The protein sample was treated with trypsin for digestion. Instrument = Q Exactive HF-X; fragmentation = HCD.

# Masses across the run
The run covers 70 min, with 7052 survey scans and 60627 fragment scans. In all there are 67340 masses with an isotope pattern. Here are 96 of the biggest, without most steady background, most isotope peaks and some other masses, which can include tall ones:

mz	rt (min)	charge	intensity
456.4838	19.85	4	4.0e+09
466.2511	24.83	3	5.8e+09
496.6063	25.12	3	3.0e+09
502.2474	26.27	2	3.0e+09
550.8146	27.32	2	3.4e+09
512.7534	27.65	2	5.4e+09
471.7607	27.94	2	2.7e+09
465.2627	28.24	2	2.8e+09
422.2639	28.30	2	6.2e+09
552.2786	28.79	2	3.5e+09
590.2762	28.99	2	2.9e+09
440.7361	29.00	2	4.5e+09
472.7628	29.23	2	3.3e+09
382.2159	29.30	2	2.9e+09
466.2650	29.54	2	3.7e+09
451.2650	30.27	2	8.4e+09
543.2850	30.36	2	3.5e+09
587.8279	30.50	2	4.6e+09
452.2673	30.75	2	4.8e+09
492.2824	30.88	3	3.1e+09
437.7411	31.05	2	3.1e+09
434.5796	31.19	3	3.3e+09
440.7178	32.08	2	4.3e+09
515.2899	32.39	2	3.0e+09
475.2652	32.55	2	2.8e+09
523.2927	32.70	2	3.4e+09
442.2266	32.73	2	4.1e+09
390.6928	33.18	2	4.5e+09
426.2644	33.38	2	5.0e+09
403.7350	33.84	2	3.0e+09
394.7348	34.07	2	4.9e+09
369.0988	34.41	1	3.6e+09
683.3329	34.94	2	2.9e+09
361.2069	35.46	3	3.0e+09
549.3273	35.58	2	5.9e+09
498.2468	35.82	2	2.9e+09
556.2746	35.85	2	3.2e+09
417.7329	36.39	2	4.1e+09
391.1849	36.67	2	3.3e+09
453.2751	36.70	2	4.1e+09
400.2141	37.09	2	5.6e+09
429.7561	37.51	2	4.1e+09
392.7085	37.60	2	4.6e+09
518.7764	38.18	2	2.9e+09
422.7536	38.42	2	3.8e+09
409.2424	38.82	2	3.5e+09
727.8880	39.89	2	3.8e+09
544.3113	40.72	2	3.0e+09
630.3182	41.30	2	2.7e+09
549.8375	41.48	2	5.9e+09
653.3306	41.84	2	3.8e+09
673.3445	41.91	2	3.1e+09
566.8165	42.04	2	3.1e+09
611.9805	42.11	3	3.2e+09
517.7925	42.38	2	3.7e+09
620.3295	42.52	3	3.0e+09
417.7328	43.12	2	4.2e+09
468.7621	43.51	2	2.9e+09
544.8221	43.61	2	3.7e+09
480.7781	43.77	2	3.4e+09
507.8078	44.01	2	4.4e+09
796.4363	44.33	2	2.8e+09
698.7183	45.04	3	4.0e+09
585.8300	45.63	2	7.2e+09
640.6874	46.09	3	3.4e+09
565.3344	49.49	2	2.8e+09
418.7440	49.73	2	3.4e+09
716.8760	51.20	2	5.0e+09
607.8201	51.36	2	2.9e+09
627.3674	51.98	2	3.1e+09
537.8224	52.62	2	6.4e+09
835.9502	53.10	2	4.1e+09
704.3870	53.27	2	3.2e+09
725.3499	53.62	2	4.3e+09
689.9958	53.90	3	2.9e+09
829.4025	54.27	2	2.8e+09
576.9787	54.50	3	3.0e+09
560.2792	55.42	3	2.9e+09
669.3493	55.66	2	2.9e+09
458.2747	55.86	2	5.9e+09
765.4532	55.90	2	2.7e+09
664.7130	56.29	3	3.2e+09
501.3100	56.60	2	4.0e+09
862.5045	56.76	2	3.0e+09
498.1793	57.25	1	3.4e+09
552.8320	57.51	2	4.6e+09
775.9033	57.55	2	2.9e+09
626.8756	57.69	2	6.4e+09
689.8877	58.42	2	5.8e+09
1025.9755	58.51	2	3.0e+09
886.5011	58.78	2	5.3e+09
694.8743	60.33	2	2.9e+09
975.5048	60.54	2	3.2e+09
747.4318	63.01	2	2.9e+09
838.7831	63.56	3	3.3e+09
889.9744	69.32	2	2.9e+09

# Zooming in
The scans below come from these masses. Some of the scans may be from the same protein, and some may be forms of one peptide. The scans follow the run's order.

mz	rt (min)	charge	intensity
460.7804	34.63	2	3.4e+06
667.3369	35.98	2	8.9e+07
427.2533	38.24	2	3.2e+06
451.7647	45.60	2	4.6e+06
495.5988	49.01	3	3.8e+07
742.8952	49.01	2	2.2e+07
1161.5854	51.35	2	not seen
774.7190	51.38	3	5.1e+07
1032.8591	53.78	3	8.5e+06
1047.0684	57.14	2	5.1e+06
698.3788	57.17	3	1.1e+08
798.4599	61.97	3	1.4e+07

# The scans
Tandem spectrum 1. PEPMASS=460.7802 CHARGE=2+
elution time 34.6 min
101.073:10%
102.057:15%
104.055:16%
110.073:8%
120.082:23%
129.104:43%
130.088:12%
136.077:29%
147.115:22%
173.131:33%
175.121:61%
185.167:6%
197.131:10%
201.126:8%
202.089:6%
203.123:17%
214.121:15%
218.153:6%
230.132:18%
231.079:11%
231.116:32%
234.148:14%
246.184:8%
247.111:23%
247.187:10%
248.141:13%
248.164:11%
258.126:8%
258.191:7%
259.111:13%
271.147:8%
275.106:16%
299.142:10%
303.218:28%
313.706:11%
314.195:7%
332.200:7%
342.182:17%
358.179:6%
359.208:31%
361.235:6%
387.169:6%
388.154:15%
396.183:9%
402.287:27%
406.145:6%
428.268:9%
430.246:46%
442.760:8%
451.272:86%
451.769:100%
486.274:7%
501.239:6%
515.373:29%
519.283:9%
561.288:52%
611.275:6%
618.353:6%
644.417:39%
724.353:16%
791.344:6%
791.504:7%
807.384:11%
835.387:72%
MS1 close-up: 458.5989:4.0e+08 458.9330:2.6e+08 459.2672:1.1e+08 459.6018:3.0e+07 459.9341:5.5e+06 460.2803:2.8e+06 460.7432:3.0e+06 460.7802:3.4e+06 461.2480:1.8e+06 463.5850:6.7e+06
Fragment assignments:
  175.121 y1 +R
  303.218 y2 +K
  402.287 y3 +V
  515.373 y4 +L
  258.191 y4^2
  644.417 y5 +E
  313.706 y5-H2O^2
  258.126 b2-H2O
  259.111 b2-NH3
  387.169 b3-H2O
  388.154 b3-NH3
  501.239 b4-NH3
  101.073 a1
  248.141 a2
  451.272 precursor-H2O^2
  451.769 precursor-NH3^2
  102.057 immonium E
  120.082 immonium F
Possible sequences:
* QFELVKR via the M+1 peak (confidence 99%)

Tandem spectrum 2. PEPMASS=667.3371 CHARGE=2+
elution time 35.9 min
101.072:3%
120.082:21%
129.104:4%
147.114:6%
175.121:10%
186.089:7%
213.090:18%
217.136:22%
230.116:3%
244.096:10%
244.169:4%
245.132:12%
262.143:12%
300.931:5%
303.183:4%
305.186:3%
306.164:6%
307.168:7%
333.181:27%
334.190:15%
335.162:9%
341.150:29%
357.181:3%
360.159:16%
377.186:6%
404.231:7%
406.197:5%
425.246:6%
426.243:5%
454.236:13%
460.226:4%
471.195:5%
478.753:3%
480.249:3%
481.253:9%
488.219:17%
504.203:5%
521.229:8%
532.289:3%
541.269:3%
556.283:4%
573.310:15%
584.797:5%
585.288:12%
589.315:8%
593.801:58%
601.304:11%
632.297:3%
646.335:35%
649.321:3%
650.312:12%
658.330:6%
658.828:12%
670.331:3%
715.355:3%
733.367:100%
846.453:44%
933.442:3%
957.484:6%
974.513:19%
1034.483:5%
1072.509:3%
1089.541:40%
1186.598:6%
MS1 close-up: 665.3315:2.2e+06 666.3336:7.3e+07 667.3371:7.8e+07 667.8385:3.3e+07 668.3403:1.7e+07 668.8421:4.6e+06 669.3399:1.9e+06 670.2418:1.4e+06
Fragment assignments:
  175.121 y1 +R
  303.183 y2 +Q
  404.231 y3 +T
  532.289 y4 +Q
  589.315 y5 +G
  646.335 y6 +G
  733.367 y7 +S
  846.453 y8 +L
  974.513 y9 +Q
  1089.541 y10 +D
  1186.598 y11 +P
  593.801 y11^2
  245.132 b2 +FP
  360.159 b3 +D
  488.219 b4 +Q
  601.304 b5 +L
  715.355 y7-H2O
  957.484 y9-NH3
  478.753 y9-H2O^2
  1072.509 y10-NH3
  584.797 y11-H2O^2
  585.288 y11-NH3^2
  471.195 b4-NH3
  670.331 b6-H2O
  217.136 a2
  460.226 a4
  573.310 a5
  658.330 precursor-H2O^2
  658.828 precursor-NH3^2
  186.089 internal-GQ
  213.090 internal-PD
  230.116 internal-QT
  244.096 internal-DQ
  341.150 internal-PDQ
  357.181 internal-DQL
  454.236 internal-PDQL
  541.269 internal-PDQLS
  101.072 immonium Q
  120.082 immonium F
Possible sequences:
* FPDQLSGGQTQR (confidence 99%)

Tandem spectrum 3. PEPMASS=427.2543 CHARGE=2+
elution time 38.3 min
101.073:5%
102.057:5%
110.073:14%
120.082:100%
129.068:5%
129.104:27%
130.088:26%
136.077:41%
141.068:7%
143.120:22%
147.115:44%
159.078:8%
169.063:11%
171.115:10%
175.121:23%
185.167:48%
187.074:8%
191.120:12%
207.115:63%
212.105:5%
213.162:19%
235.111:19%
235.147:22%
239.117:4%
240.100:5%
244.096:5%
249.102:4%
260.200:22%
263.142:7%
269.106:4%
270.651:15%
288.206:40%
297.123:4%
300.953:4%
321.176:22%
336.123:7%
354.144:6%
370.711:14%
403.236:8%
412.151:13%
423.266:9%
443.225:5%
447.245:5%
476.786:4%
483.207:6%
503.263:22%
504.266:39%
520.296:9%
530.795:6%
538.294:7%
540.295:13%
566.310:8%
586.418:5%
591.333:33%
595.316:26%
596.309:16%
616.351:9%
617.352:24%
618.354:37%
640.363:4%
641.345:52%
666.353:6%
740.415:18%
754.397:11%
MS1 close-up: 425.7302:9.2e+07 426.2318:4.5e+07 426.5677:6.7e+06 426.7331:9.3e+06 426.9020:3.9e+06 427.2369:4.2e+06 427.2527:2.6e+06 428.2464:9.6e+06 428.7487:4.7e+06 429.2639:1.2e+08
Fragment assignments:
  175.121 y1 +R
  288.206 y2 +L
  403.236 y3 +D
  540.295 y4 +H
  270.651 y4^2
  641.345 y5 +T
  321.176 y5^2
  740.415 y6 +V
  370.711 y6^2
  213.162 b2 +IV
  185.167 a2
  354.144 internal-THD
  110.073 immonium H
Possible sequences:
* IVTHDLR (confidence 99%)

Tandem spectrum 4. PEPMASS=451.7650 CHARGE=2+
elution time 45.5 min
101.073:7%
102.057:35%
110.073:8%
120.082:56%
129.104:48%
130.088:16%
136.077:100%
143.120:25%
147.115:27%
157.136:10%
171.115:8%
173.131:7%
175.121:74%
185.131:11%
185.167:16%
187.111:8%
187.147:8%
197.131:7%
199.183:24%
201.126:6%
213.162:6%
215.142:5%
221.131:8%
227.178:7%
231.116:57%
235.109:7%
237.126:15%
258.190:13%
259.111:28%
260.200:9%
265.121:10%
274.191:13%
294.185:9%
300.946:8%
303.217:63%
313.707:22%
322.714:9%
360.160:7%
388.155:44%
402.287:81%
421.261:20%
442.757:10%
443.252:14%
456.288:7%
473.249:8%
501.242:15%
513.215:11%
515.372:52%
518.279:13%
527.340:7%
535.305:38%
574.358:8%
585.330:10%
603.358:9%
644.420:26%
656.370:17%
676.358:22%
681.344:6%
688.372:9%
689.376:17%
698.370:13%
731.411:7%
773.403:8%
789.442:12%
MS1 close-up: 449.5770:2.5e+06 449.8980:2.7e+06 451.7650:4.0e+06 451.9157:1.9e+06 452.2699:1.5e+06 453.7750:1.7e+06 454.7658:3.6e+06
Fragment assignments:
  175.121 y1 +R
  303.217 y2 +K
  402.287 y3 +V
  515.372 y4 +L
  258.190 y4^2
  644.420 y5 +E
  322.714 y5^2
  259.111 b2 +[Gln->pyro-Glu]-QF
  388.155 b3 +E
  501.242 b4 +L
  313.707 y5-H2O^2
  231.116 a2
  360.160 a3
  473.249 a4
  442.757 precursor-H2O^2
  443.252 precursor-NH3^2
  185.167 internal-LV-CO
  213.162 internal-LV
  101.073 immonium Q
  102.057 immonium E
  120.082 immonium F
Possible sequences:
* [Gln->pyro-Glu]-QFELVKR (confidence 98%)

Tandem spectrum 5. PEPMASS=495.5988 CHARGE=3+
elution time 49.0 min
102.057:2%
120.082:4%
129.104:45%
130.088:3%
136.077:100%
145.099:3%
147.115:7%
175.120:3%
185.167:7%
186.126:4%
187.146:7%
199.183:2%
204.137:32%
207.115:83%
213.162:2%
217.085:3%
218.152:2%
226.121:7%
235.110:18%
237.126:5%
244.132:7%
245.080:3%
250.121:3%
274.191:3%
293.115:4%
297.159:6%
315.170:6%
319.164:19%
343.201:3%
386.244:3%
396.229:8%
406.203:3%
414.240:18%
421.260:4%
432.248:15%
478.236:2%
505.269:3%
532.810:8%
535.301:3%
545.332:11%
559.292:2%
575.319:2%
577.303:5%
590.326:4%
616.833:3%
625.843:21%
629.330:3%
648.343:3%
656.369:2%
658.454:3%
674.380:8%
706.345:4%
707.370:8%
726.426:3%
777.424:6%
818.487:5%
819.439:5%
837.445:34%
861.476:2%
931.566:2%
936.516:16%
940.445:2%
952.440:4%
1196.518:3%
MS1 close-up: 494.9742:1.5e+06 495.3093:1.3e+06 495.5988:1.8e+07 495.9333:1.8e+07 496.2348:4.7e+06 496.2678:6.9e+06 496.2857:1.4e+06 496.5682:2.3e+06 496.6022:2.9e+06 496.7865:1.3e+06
Fragment assignments:
  147.115 y1 +K
  204.137 y2 +G
  319.164 y3 +D
  432.248 y4 +I
  545.332 y5 +I
  674.380 y6 +E
  837.445 y7 +Y
  936.516 y8 +V
  532.810 y9^2 +K
  590.326 y10^2 +D
  625.843 y11^2 +A
  707.370 y12^2 +Y
  235.110 b2 +AY
  648.343 b6
  406.203 b7^2 +Y
  940.445 b8 +E
  129.104 y1-H2O
  130.088 y1-NH3
  186.126 y2-H2O
  414.240 y4-H2O
  656.369 y6-H2O
  819.439 y7-H2O
  616.833 y11-H2O^2
  207.115 a2
  244.132 internal-DK
  293.115 internal-YE
  315.170 internal-ADK
  343.201 internal-DKV
  478.236 internal-YADK
  505.269 internal-VYEI
  102.057 immonium E
  136.077 immonium Y
Possible sequences:
* AYADKVYEIIDGK (confidence 99%)

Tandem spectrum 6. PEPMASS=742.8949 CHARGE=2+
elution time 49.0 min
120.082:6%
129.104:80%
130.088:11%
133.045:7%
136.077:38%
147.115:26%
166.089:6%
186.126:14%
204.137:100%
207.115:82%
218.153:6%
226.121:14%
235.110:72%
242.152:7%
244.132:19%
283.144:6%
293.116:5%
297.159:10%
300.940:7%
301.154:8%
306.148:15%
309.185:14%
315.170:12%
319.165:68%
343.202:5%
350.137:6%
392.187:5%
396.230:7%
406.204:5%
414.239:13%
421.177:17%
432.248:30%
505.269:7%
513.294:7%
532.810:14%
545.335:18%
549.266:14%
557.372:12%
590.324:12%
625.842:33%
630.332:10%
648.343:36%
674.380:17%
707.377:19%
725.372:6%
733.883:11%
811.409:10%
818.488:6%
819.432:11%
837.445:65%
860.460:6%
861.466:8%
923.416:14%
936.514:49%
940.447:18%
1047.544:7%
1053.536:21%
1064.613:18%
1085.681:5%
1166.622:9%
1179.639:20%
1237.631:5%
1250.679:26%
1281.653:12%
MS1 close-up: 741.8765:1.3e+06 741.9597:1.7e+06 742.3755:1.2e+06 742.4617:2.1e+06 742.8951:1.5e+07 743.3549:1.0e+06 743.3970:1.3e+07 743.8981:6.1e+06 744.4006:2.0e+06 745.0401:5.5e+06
The same neutral mass as scan 5, in a different charge state and at about the same time. Shared peaks include that scan's y5, y6, y7, y8, y9^2, y10^2, y11^2 and y12^2.
Fragment assignments:
  147.115 y1 +K
  204.137 y2 +G
  319.165 y3 +D
  432.248 y4 +I
  545.335 y5 +I
  674.380 y6 +E
  837.445 y7 +Y
  936.514 y8 +V
  1064.613 y9 +K
  532.810 y9^2
  1179.639 y10 +D
  590.324 y10^2
  1250.679 y11 +A
  625.842 y11^2
  707.377 y12^2 +Y
  235.110 b2 +AY
  306.148 b3 +A
  421.177 b4 +D
  648.343 b6 +KV
  811.409 b7 +Y
  406.204 b7^2
  940.447 b8 +E
  1053.536 b9 +I
  1166.622 b10 +I
  1281.653 b11 +D
  129.104 y1-H2O
  130.088 y1-NH3
  186.126 y2-H2O
  301.154 y3-H2O
  414.239 y4-H2O
  819.432 y7-H2O
  630.332 b6-H2O
  207.115 a2
  733.883 precursor-H2O^2
  244.132 internal-DK
  293.116 internal-YE
  315.170 internal-ADK
  343.202 internal-DKV
  350.137 internal-YAD
  392.187 internal-VYE
  505.269 internal-VYEI
  136.077 immonium Y
Possible sequences:
* AYADKVYEIIDGK (confidence 99%)

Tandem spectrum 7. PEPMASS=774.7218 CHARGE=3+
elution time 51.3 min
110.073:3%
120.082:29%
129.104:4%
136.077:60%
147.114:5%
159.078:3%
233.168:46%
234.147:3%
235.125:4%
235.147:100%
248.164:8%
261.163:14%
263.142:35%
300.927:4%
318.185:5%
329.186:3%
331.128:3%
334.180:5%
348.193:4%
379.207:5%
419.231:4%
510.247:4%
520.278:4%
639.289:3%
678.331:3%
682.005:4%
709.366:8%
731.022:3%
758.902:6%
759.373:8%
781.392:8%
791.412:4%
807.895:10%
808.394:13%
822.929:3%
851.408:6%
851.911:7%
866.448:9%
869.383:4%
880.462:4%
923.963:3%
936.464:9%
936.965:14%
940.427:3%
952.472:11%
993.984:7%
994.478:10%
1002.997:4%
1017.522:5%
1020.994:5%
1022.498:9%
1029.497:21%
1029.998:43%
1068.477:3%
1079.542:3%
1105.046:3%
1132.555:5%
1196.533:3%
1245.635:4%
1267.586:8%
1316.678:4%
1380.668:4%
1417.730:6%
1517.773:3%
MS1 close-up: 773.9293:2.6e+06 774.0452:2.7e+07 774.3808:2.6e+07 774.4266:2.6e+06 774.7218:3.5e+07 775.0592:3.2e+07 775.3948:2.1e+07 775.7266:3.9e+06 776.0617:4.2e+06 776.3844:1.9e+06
Fragment assignments:
  147.114 y1 +K
  234.147 y2 +S
  348.193 y3 +N
  520.278 y5 +TA
  334.180 y6^2 +F
  781.392 y7 +N
  880.462 y8 +V
  1017.522 y9 +H
  1132.555 y10 +D
  1245.635 y11 +L
  1316.678 y12 +A
  1417.730 y13 +T
  709.366 y13^2
  758.902 y14^2 +V
  822.929 y15^2 +Q
  866.448 y16^2 +S
  923.963 y17^2 +D
  1002.997 y19^2 +TG
  1105.046 y21^2 +FG
  261.163 b2 +LF
  318.185 b3 +G
  419.231 b4 +T
  952.472 b18^2
  129.104 y1-H2O
  993.984 y19-H2O^2
  994.478 y19-NH3^2
  1022.498 y20-H2O^2
  233.168 a2
  329.186 internal-QVT
  331.128 internal-DSQ
  110.073 immonium H
  120.082 immonium F
Possible sequences:
* LFGTGDSQVTALDHVNFTANSK (confidence 90%)

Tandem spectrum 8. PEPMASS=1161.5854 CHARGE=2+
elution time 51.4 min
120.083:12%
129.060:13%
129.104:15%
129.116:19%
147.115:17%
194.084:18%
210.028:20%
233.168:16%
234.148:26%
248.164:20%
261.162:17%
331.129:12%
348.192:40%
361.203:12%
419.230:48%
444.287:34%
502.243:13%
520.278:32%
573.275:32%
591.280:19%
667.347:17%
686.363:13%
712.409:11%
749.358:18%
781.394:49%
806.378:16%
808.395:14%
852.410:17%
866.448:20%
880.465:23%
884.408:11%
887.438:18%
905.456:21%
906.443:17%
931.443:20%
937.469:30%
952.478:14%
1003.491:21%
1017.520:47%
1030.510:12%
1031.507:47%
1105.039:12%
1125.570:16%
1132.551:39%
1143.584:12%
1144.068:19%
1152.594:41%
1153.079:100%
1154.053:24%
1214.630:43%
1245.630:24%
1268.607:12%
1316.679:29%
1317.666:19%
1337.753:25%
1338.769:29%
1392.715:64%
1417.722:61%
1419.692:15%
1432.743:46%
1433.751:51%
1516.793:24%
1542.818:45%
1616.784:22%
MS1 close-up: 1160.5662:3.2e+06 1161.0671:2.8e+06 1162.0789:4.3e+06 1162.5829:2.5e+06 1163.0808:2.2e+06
The same neutral mass as scan 7, at another charge and at about the same time. Shared peaks include that scan's y8, y9, y10, y11, y12, y13, y16^2 and y21^2.
Fragment assignments:
  147.115 y1 +K
  234.148 y2 +S
  348.192 y3 +N
  520.278 y5 +TA
  667.347 y6 +F
  781.394 y7 +N
  880.465 y8 +V
  1017.520 y9 +H
  1132.551 y10 +D
  1245.630 y11 +L
  1316.679 y12 +A
  1417.722 y13 +T
  1516.793 y14 +V
  866.448 y16^2 +SQ
  1031.507 y20^2
  1105.039 y21^2 +F
  261.162 b2 +LF
  419.230 b4 +GT
  591.280 b6 +GD
  806.378 b8 +SQ
  905.456 b9 +V
  952.478 b18^2
  129.104 y1-H2O
  573.275 b6-H2O
  887.438 b9-H2O
  233.168 a2
  1153.079 precursor-NH3^2
  331.129 internal-DSQ
  120.083 immonium F
Possible sequences:
* LFGTGDSQVTALDHVNFTANSK (confidence 99%)

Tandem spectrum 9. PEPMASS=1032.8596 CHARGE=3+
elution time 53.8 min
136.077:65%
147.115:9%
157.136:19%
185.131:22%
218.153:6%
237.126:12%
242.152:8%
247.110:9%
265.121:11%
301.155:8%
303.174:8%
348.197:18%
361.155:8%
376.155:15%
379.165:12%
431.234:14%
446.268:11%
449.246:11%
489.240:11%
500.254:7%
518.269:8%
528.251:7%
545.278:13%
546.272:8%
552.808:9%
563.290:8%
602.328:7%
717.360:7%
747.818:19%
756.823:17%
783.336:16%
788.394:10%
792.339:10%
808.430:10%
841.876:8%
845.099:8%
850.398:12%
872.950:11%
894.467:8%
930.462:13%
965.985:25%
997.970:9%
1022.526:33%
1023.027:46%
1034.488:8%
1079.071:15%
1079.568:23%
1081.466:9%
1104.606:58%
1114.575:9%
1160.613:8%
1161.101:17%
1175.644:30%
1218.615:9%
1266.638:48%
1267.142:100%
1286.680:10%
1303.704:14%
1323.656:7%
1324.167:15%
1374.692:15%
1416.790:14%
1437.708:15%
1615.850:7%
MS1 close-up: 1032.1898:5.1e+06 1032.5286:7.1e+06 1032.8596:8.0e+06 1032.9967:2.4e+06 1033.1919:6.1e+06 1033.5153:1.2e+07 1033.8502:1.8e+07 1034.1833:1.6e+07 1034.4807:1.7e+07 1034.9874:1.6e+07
Fragment assignments:
  147.115 y1 +K
  218.153 y2 +A
  446.268 y4 +EV
  1615.850 y15
  808.430 y15^2
  872.950 y16^2 +E
  930.462 y17^2 +D
  965.985 y18^2 +A
  1022.526 y19^2 +L
  1079.071 y20^2 +I
  1160.613 y21^2 +Y
  1266.638 y23^2 +PD
  1323.656 y24^2 +N
  185.131 b2 +AL
  348.197 b3 +Y
  449.246 b4 +T
  563.290 b5 +N
  431.234 b4-H2O
  545.278 b5-H2O
  1034.488 b9-NH3
  1218.615 b11-NH3
  157.136 a2
  361.155 internal-YTN-H2O
  376.155 internal-PDY
  379.165 internal-YTN
  489.240 internal-PDYI
  500.254 internal-RVDE
  602.328 internal-PDYIL
  136.077 immonium Y
  1023.027 y19^2+i
  1079.568 y20^2+i
  1267.142 y23^2+i
  1324.167 y24^2+i
Possible sequences:
* ALYTNPDYILADEPTSALDSQRVDEVAK via the M+2 peak (confidence 90%)

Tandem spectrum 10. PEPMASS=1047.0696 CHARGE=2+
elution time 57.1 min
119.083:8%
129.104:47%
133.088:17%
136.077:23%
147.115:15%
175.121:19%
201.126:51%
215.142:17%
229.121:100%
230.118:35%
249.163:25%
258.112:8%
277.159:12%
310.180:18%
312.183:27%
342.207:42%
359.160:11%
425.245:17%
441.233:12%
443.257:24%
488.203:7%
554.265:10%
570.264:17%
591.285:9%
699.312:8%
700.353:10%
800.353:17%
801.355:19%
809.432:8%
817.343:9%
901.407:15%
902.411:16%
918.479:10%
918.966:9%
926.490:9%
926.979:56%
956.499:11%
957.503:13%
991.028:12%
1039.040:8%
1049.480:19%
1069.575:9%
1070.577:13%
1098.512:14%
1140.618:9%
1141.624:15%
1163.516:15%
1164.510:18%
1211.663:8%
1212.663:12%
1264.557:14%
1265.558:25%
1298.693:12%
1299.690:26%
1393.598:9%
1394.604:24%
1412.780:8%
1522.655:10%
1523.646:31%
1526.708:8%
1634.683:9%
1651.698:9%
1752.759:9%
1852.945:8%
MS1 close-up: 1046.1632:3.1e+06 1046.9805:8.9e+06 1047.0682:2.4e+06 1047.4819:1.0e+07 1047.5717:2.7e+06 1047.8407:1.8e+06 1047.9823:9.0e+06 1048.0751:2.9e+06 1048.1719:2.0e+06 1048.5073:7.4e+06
Fragment assignments:
  175.121 y1 +R
  809.432 y6
  956.499 y7 +F
  1069.575 y8 +L
  1140.618 y9 +A
  1211.663 y10 +A
  1298.693 y11 +S
  926.490 y16^2
  136.077 immonium Y
  957.503 y7+i
Possible sequences:
* IKPDNNLSAALFTQYLER (confidence 90%)
Probable co-eluting peptide: DLLTQEETDFTTEEMYK (2+), giving y1 147.115, b2 229.121, y2 310.180, b3 342.207, b4 443.257, y4 570.264, y5 699.312, y7 901.407, y9 1163.516, y10 1264.557, y11 1393.598, y12 1522.655

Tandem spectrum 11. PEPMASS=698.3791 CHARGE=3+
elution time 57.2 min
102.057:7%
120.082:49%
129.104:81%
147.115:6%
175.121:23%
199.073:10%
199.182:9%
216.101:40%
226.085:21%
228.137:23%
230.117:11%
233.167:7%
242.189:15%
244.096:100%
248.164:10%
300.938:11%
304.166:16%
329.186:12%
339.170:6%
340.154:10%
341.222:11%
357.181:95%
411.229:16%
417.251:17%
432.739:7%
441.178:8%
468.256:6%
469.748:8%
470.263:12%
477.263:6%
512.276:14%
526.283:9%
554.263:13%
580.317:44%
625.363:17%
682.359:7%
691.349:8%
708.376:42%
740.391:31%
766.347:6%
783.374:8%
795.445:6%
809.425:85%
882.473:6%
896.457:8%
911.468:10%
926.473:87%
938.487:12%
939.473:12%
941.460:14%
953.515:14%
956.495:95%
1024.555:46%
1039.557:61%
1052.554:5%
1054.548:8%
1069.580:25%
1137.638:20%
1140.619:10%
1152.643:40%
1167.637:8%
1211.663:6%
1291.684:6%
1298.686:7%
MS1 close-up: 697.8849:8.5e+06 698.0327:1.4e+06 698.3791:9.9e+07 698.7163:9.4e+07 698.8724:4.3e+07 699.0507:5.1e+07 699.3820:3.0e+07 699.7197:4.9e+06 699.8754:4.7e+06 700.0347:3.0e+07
The same neutral mass as scan 10, in a different charge state and at about the same time. Recurring here: scan 10's y1, y6, y7, y8, y9, y10, y11 and y16^2.
Fragment assignments:
  175.121 y1 +R
  304.166 y2 +E
  417.251 y3 +L
  580.317 y4 +Y
  708.376 y5 +Q
  809.425 y6 +T
  956.495 y7 +F
  1069.580 y8 +L
  1140.619 y9 +A
  1211.663 y10 +A
  1298.686 y11 +S
  926.473 y16^2
  242.189 b2 +IK
  682.359 b6
  795.445 b7 +L
  882.473 b8 +S
  953.515 b9 +A
  477.263 b9^2
  1024.555 b10 +A
  1137.638 b11 +L
  691.349 y5-NH3
  938.487 y7-H2O
  939.473 y7-NH3
  469.748 y7-H2O^2
  1052.554 y8-NH3
  526.283 y8-H2O^2
  432.739 b8-H2O^2
  468.256 b9-H2O^2
  228.137 internal-NL
  230.117 internal-TQ
  441.178 internal-PDNN
  554.263 internal-PDNNL
  102.057 immonium E
  120.082 immonium F
Possible sequences:
* IKPDNNLSAALFTQYLER (confidence 99%)
Probable co-eluting peptide: NELLWDLTYTK (2+), giving y1 147.115, b2 244.096, y2 248.164, b3 357.181, y3 411.229, b4 470.263, y4 512.276, y5 625.363, y6 740.391, y8 1039.557, y9 1152.643

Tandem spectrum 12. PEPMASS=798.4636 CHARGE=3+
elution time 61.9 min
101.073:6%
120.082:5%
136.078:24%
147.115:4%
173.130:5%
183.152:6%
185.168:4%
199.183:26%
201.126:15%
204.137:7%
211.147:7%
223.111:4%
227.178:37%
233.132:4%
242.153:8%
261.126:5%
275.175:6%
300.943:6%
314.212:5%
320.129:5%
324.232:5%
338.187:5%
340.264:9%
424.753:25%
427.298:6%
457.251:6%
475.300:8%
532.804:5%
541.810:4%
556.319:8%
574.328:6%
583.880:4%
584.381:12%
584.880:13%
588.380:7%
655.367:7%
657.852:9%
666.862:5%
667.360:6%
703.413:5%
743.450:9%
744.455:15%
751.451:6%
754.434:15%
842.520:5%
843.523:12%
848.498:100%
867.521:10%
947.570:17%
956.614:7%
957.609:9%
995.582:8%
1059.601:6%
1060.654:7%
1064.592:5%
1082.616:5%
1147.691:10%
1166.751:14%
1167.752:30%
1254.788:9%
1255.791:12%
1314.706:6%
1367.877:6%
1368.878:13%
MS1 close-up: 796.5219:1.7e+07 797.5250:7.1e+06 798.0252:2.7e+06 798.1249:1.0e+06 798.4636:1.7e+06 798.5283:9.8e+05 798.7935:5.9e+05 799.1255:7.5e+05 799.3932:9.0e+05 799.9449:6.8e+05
Fragment assignments:
  147.115 y1 +K
  275.175 y2 +Q
  475.300 y4 +TV
  588.380 y5 +L
  751.451 y6 +Y
  848.498 y7 +P
  424.753 y7^2
  947.570 y8 +V
  1060.654 y9 +L
  1147.691 y10 +S
  201.126 b2 +LS
  338.187 b3 +H
  655.367 b6 +IGF
  754.434 b7 +V
  867.521 b8 +L
  995.582 b9 +Q
  1082.616 b10 +S
  541.810 b10^2
  666.862 b12^2 +YS
  1059.601 b19^2
  532.804 b10-H2O^2
  1314.706 b12-H2O
  657.852 b12-H2O^2
  173.130 a2
  233.132 internal-PY-CO
  242.153 internal-LQ
  261.126 internal-PY
  314.212 internal-LTV
  574.328 internal-PYLTV
  101.073 immonium Q
  120.082 immonium F
  136.078 immonium Y
  667.360 b12^2+i
Possible sequences:
* LSHIGFVLQSYSLVPYLTVQK via the M+1 peak (confidence 99%)

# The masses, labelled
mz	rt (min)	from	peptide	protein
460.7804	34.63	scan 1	QFELVKR via the M+1 peak	ABC transporter ATP-binding protein (A0AB35FZE8)
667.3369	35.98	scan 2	FPDQLSGGQTQR	ABC transporter ATP-binding protein (A0AB35FZE8)
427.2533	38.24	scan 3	IVTHDLR	ABC transporter ATP-binding protein (A0AB35FZE8)
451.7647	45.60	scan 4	[Gln->pyro-Glu]-QFELVKR	ABC transporter ATP-binding protein (A0AB35FZE8)
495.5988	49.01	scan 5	AYADKVYEIIDGK	ABC transporter ATP-binding protein (A0AB35FZE8)
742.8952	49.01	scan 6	AYADKVYEIIDGK	ABC transporter ATP-binding protein (A0AB35FZE8)
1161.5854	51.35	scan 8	LFGTGDSQVTALDHVNFTANSK	ABC transporter ATP-binding protein (A0AB35FZE8)
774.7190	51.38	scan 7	LFGTGDSQVTALDHVNFTANSK	ABC transporter ATP-binding protein (A0AB35FZE8)
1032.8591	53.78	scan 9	ALYTNPDYILADEPTSALDSQRVDEVAK via the M+2 peak	ABC transporter ATP-binding protein (A0AB35FZE8)
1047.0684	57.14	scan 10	IKPDNNLSAALFTQYLER	ABC transporter ATP-binding protein (A0AB35FZE8)
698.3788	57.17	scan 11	IKPDNNLSAALFTQYLER	ABC transporter ATP-binding protein (A0AB35FZE8)
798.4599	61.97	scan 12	LSHIGFVLQSYSLVPYLTVQK via the M+1 peak	ABC transporter ATP-binding protein (A0AB35FZE8)

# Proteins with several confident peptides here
- Scans 1, 2, 3, 4, 5, 6, 7, 8, 9, 10, 11 and 12: 8 peptides of ABC transporter ATP-binding protein (KII88_06090, A0AB35FZE8). These scans cover residues 12-33, 84-129, 139-150, 156-183, 198-204 and 207-219 of its 223 residues.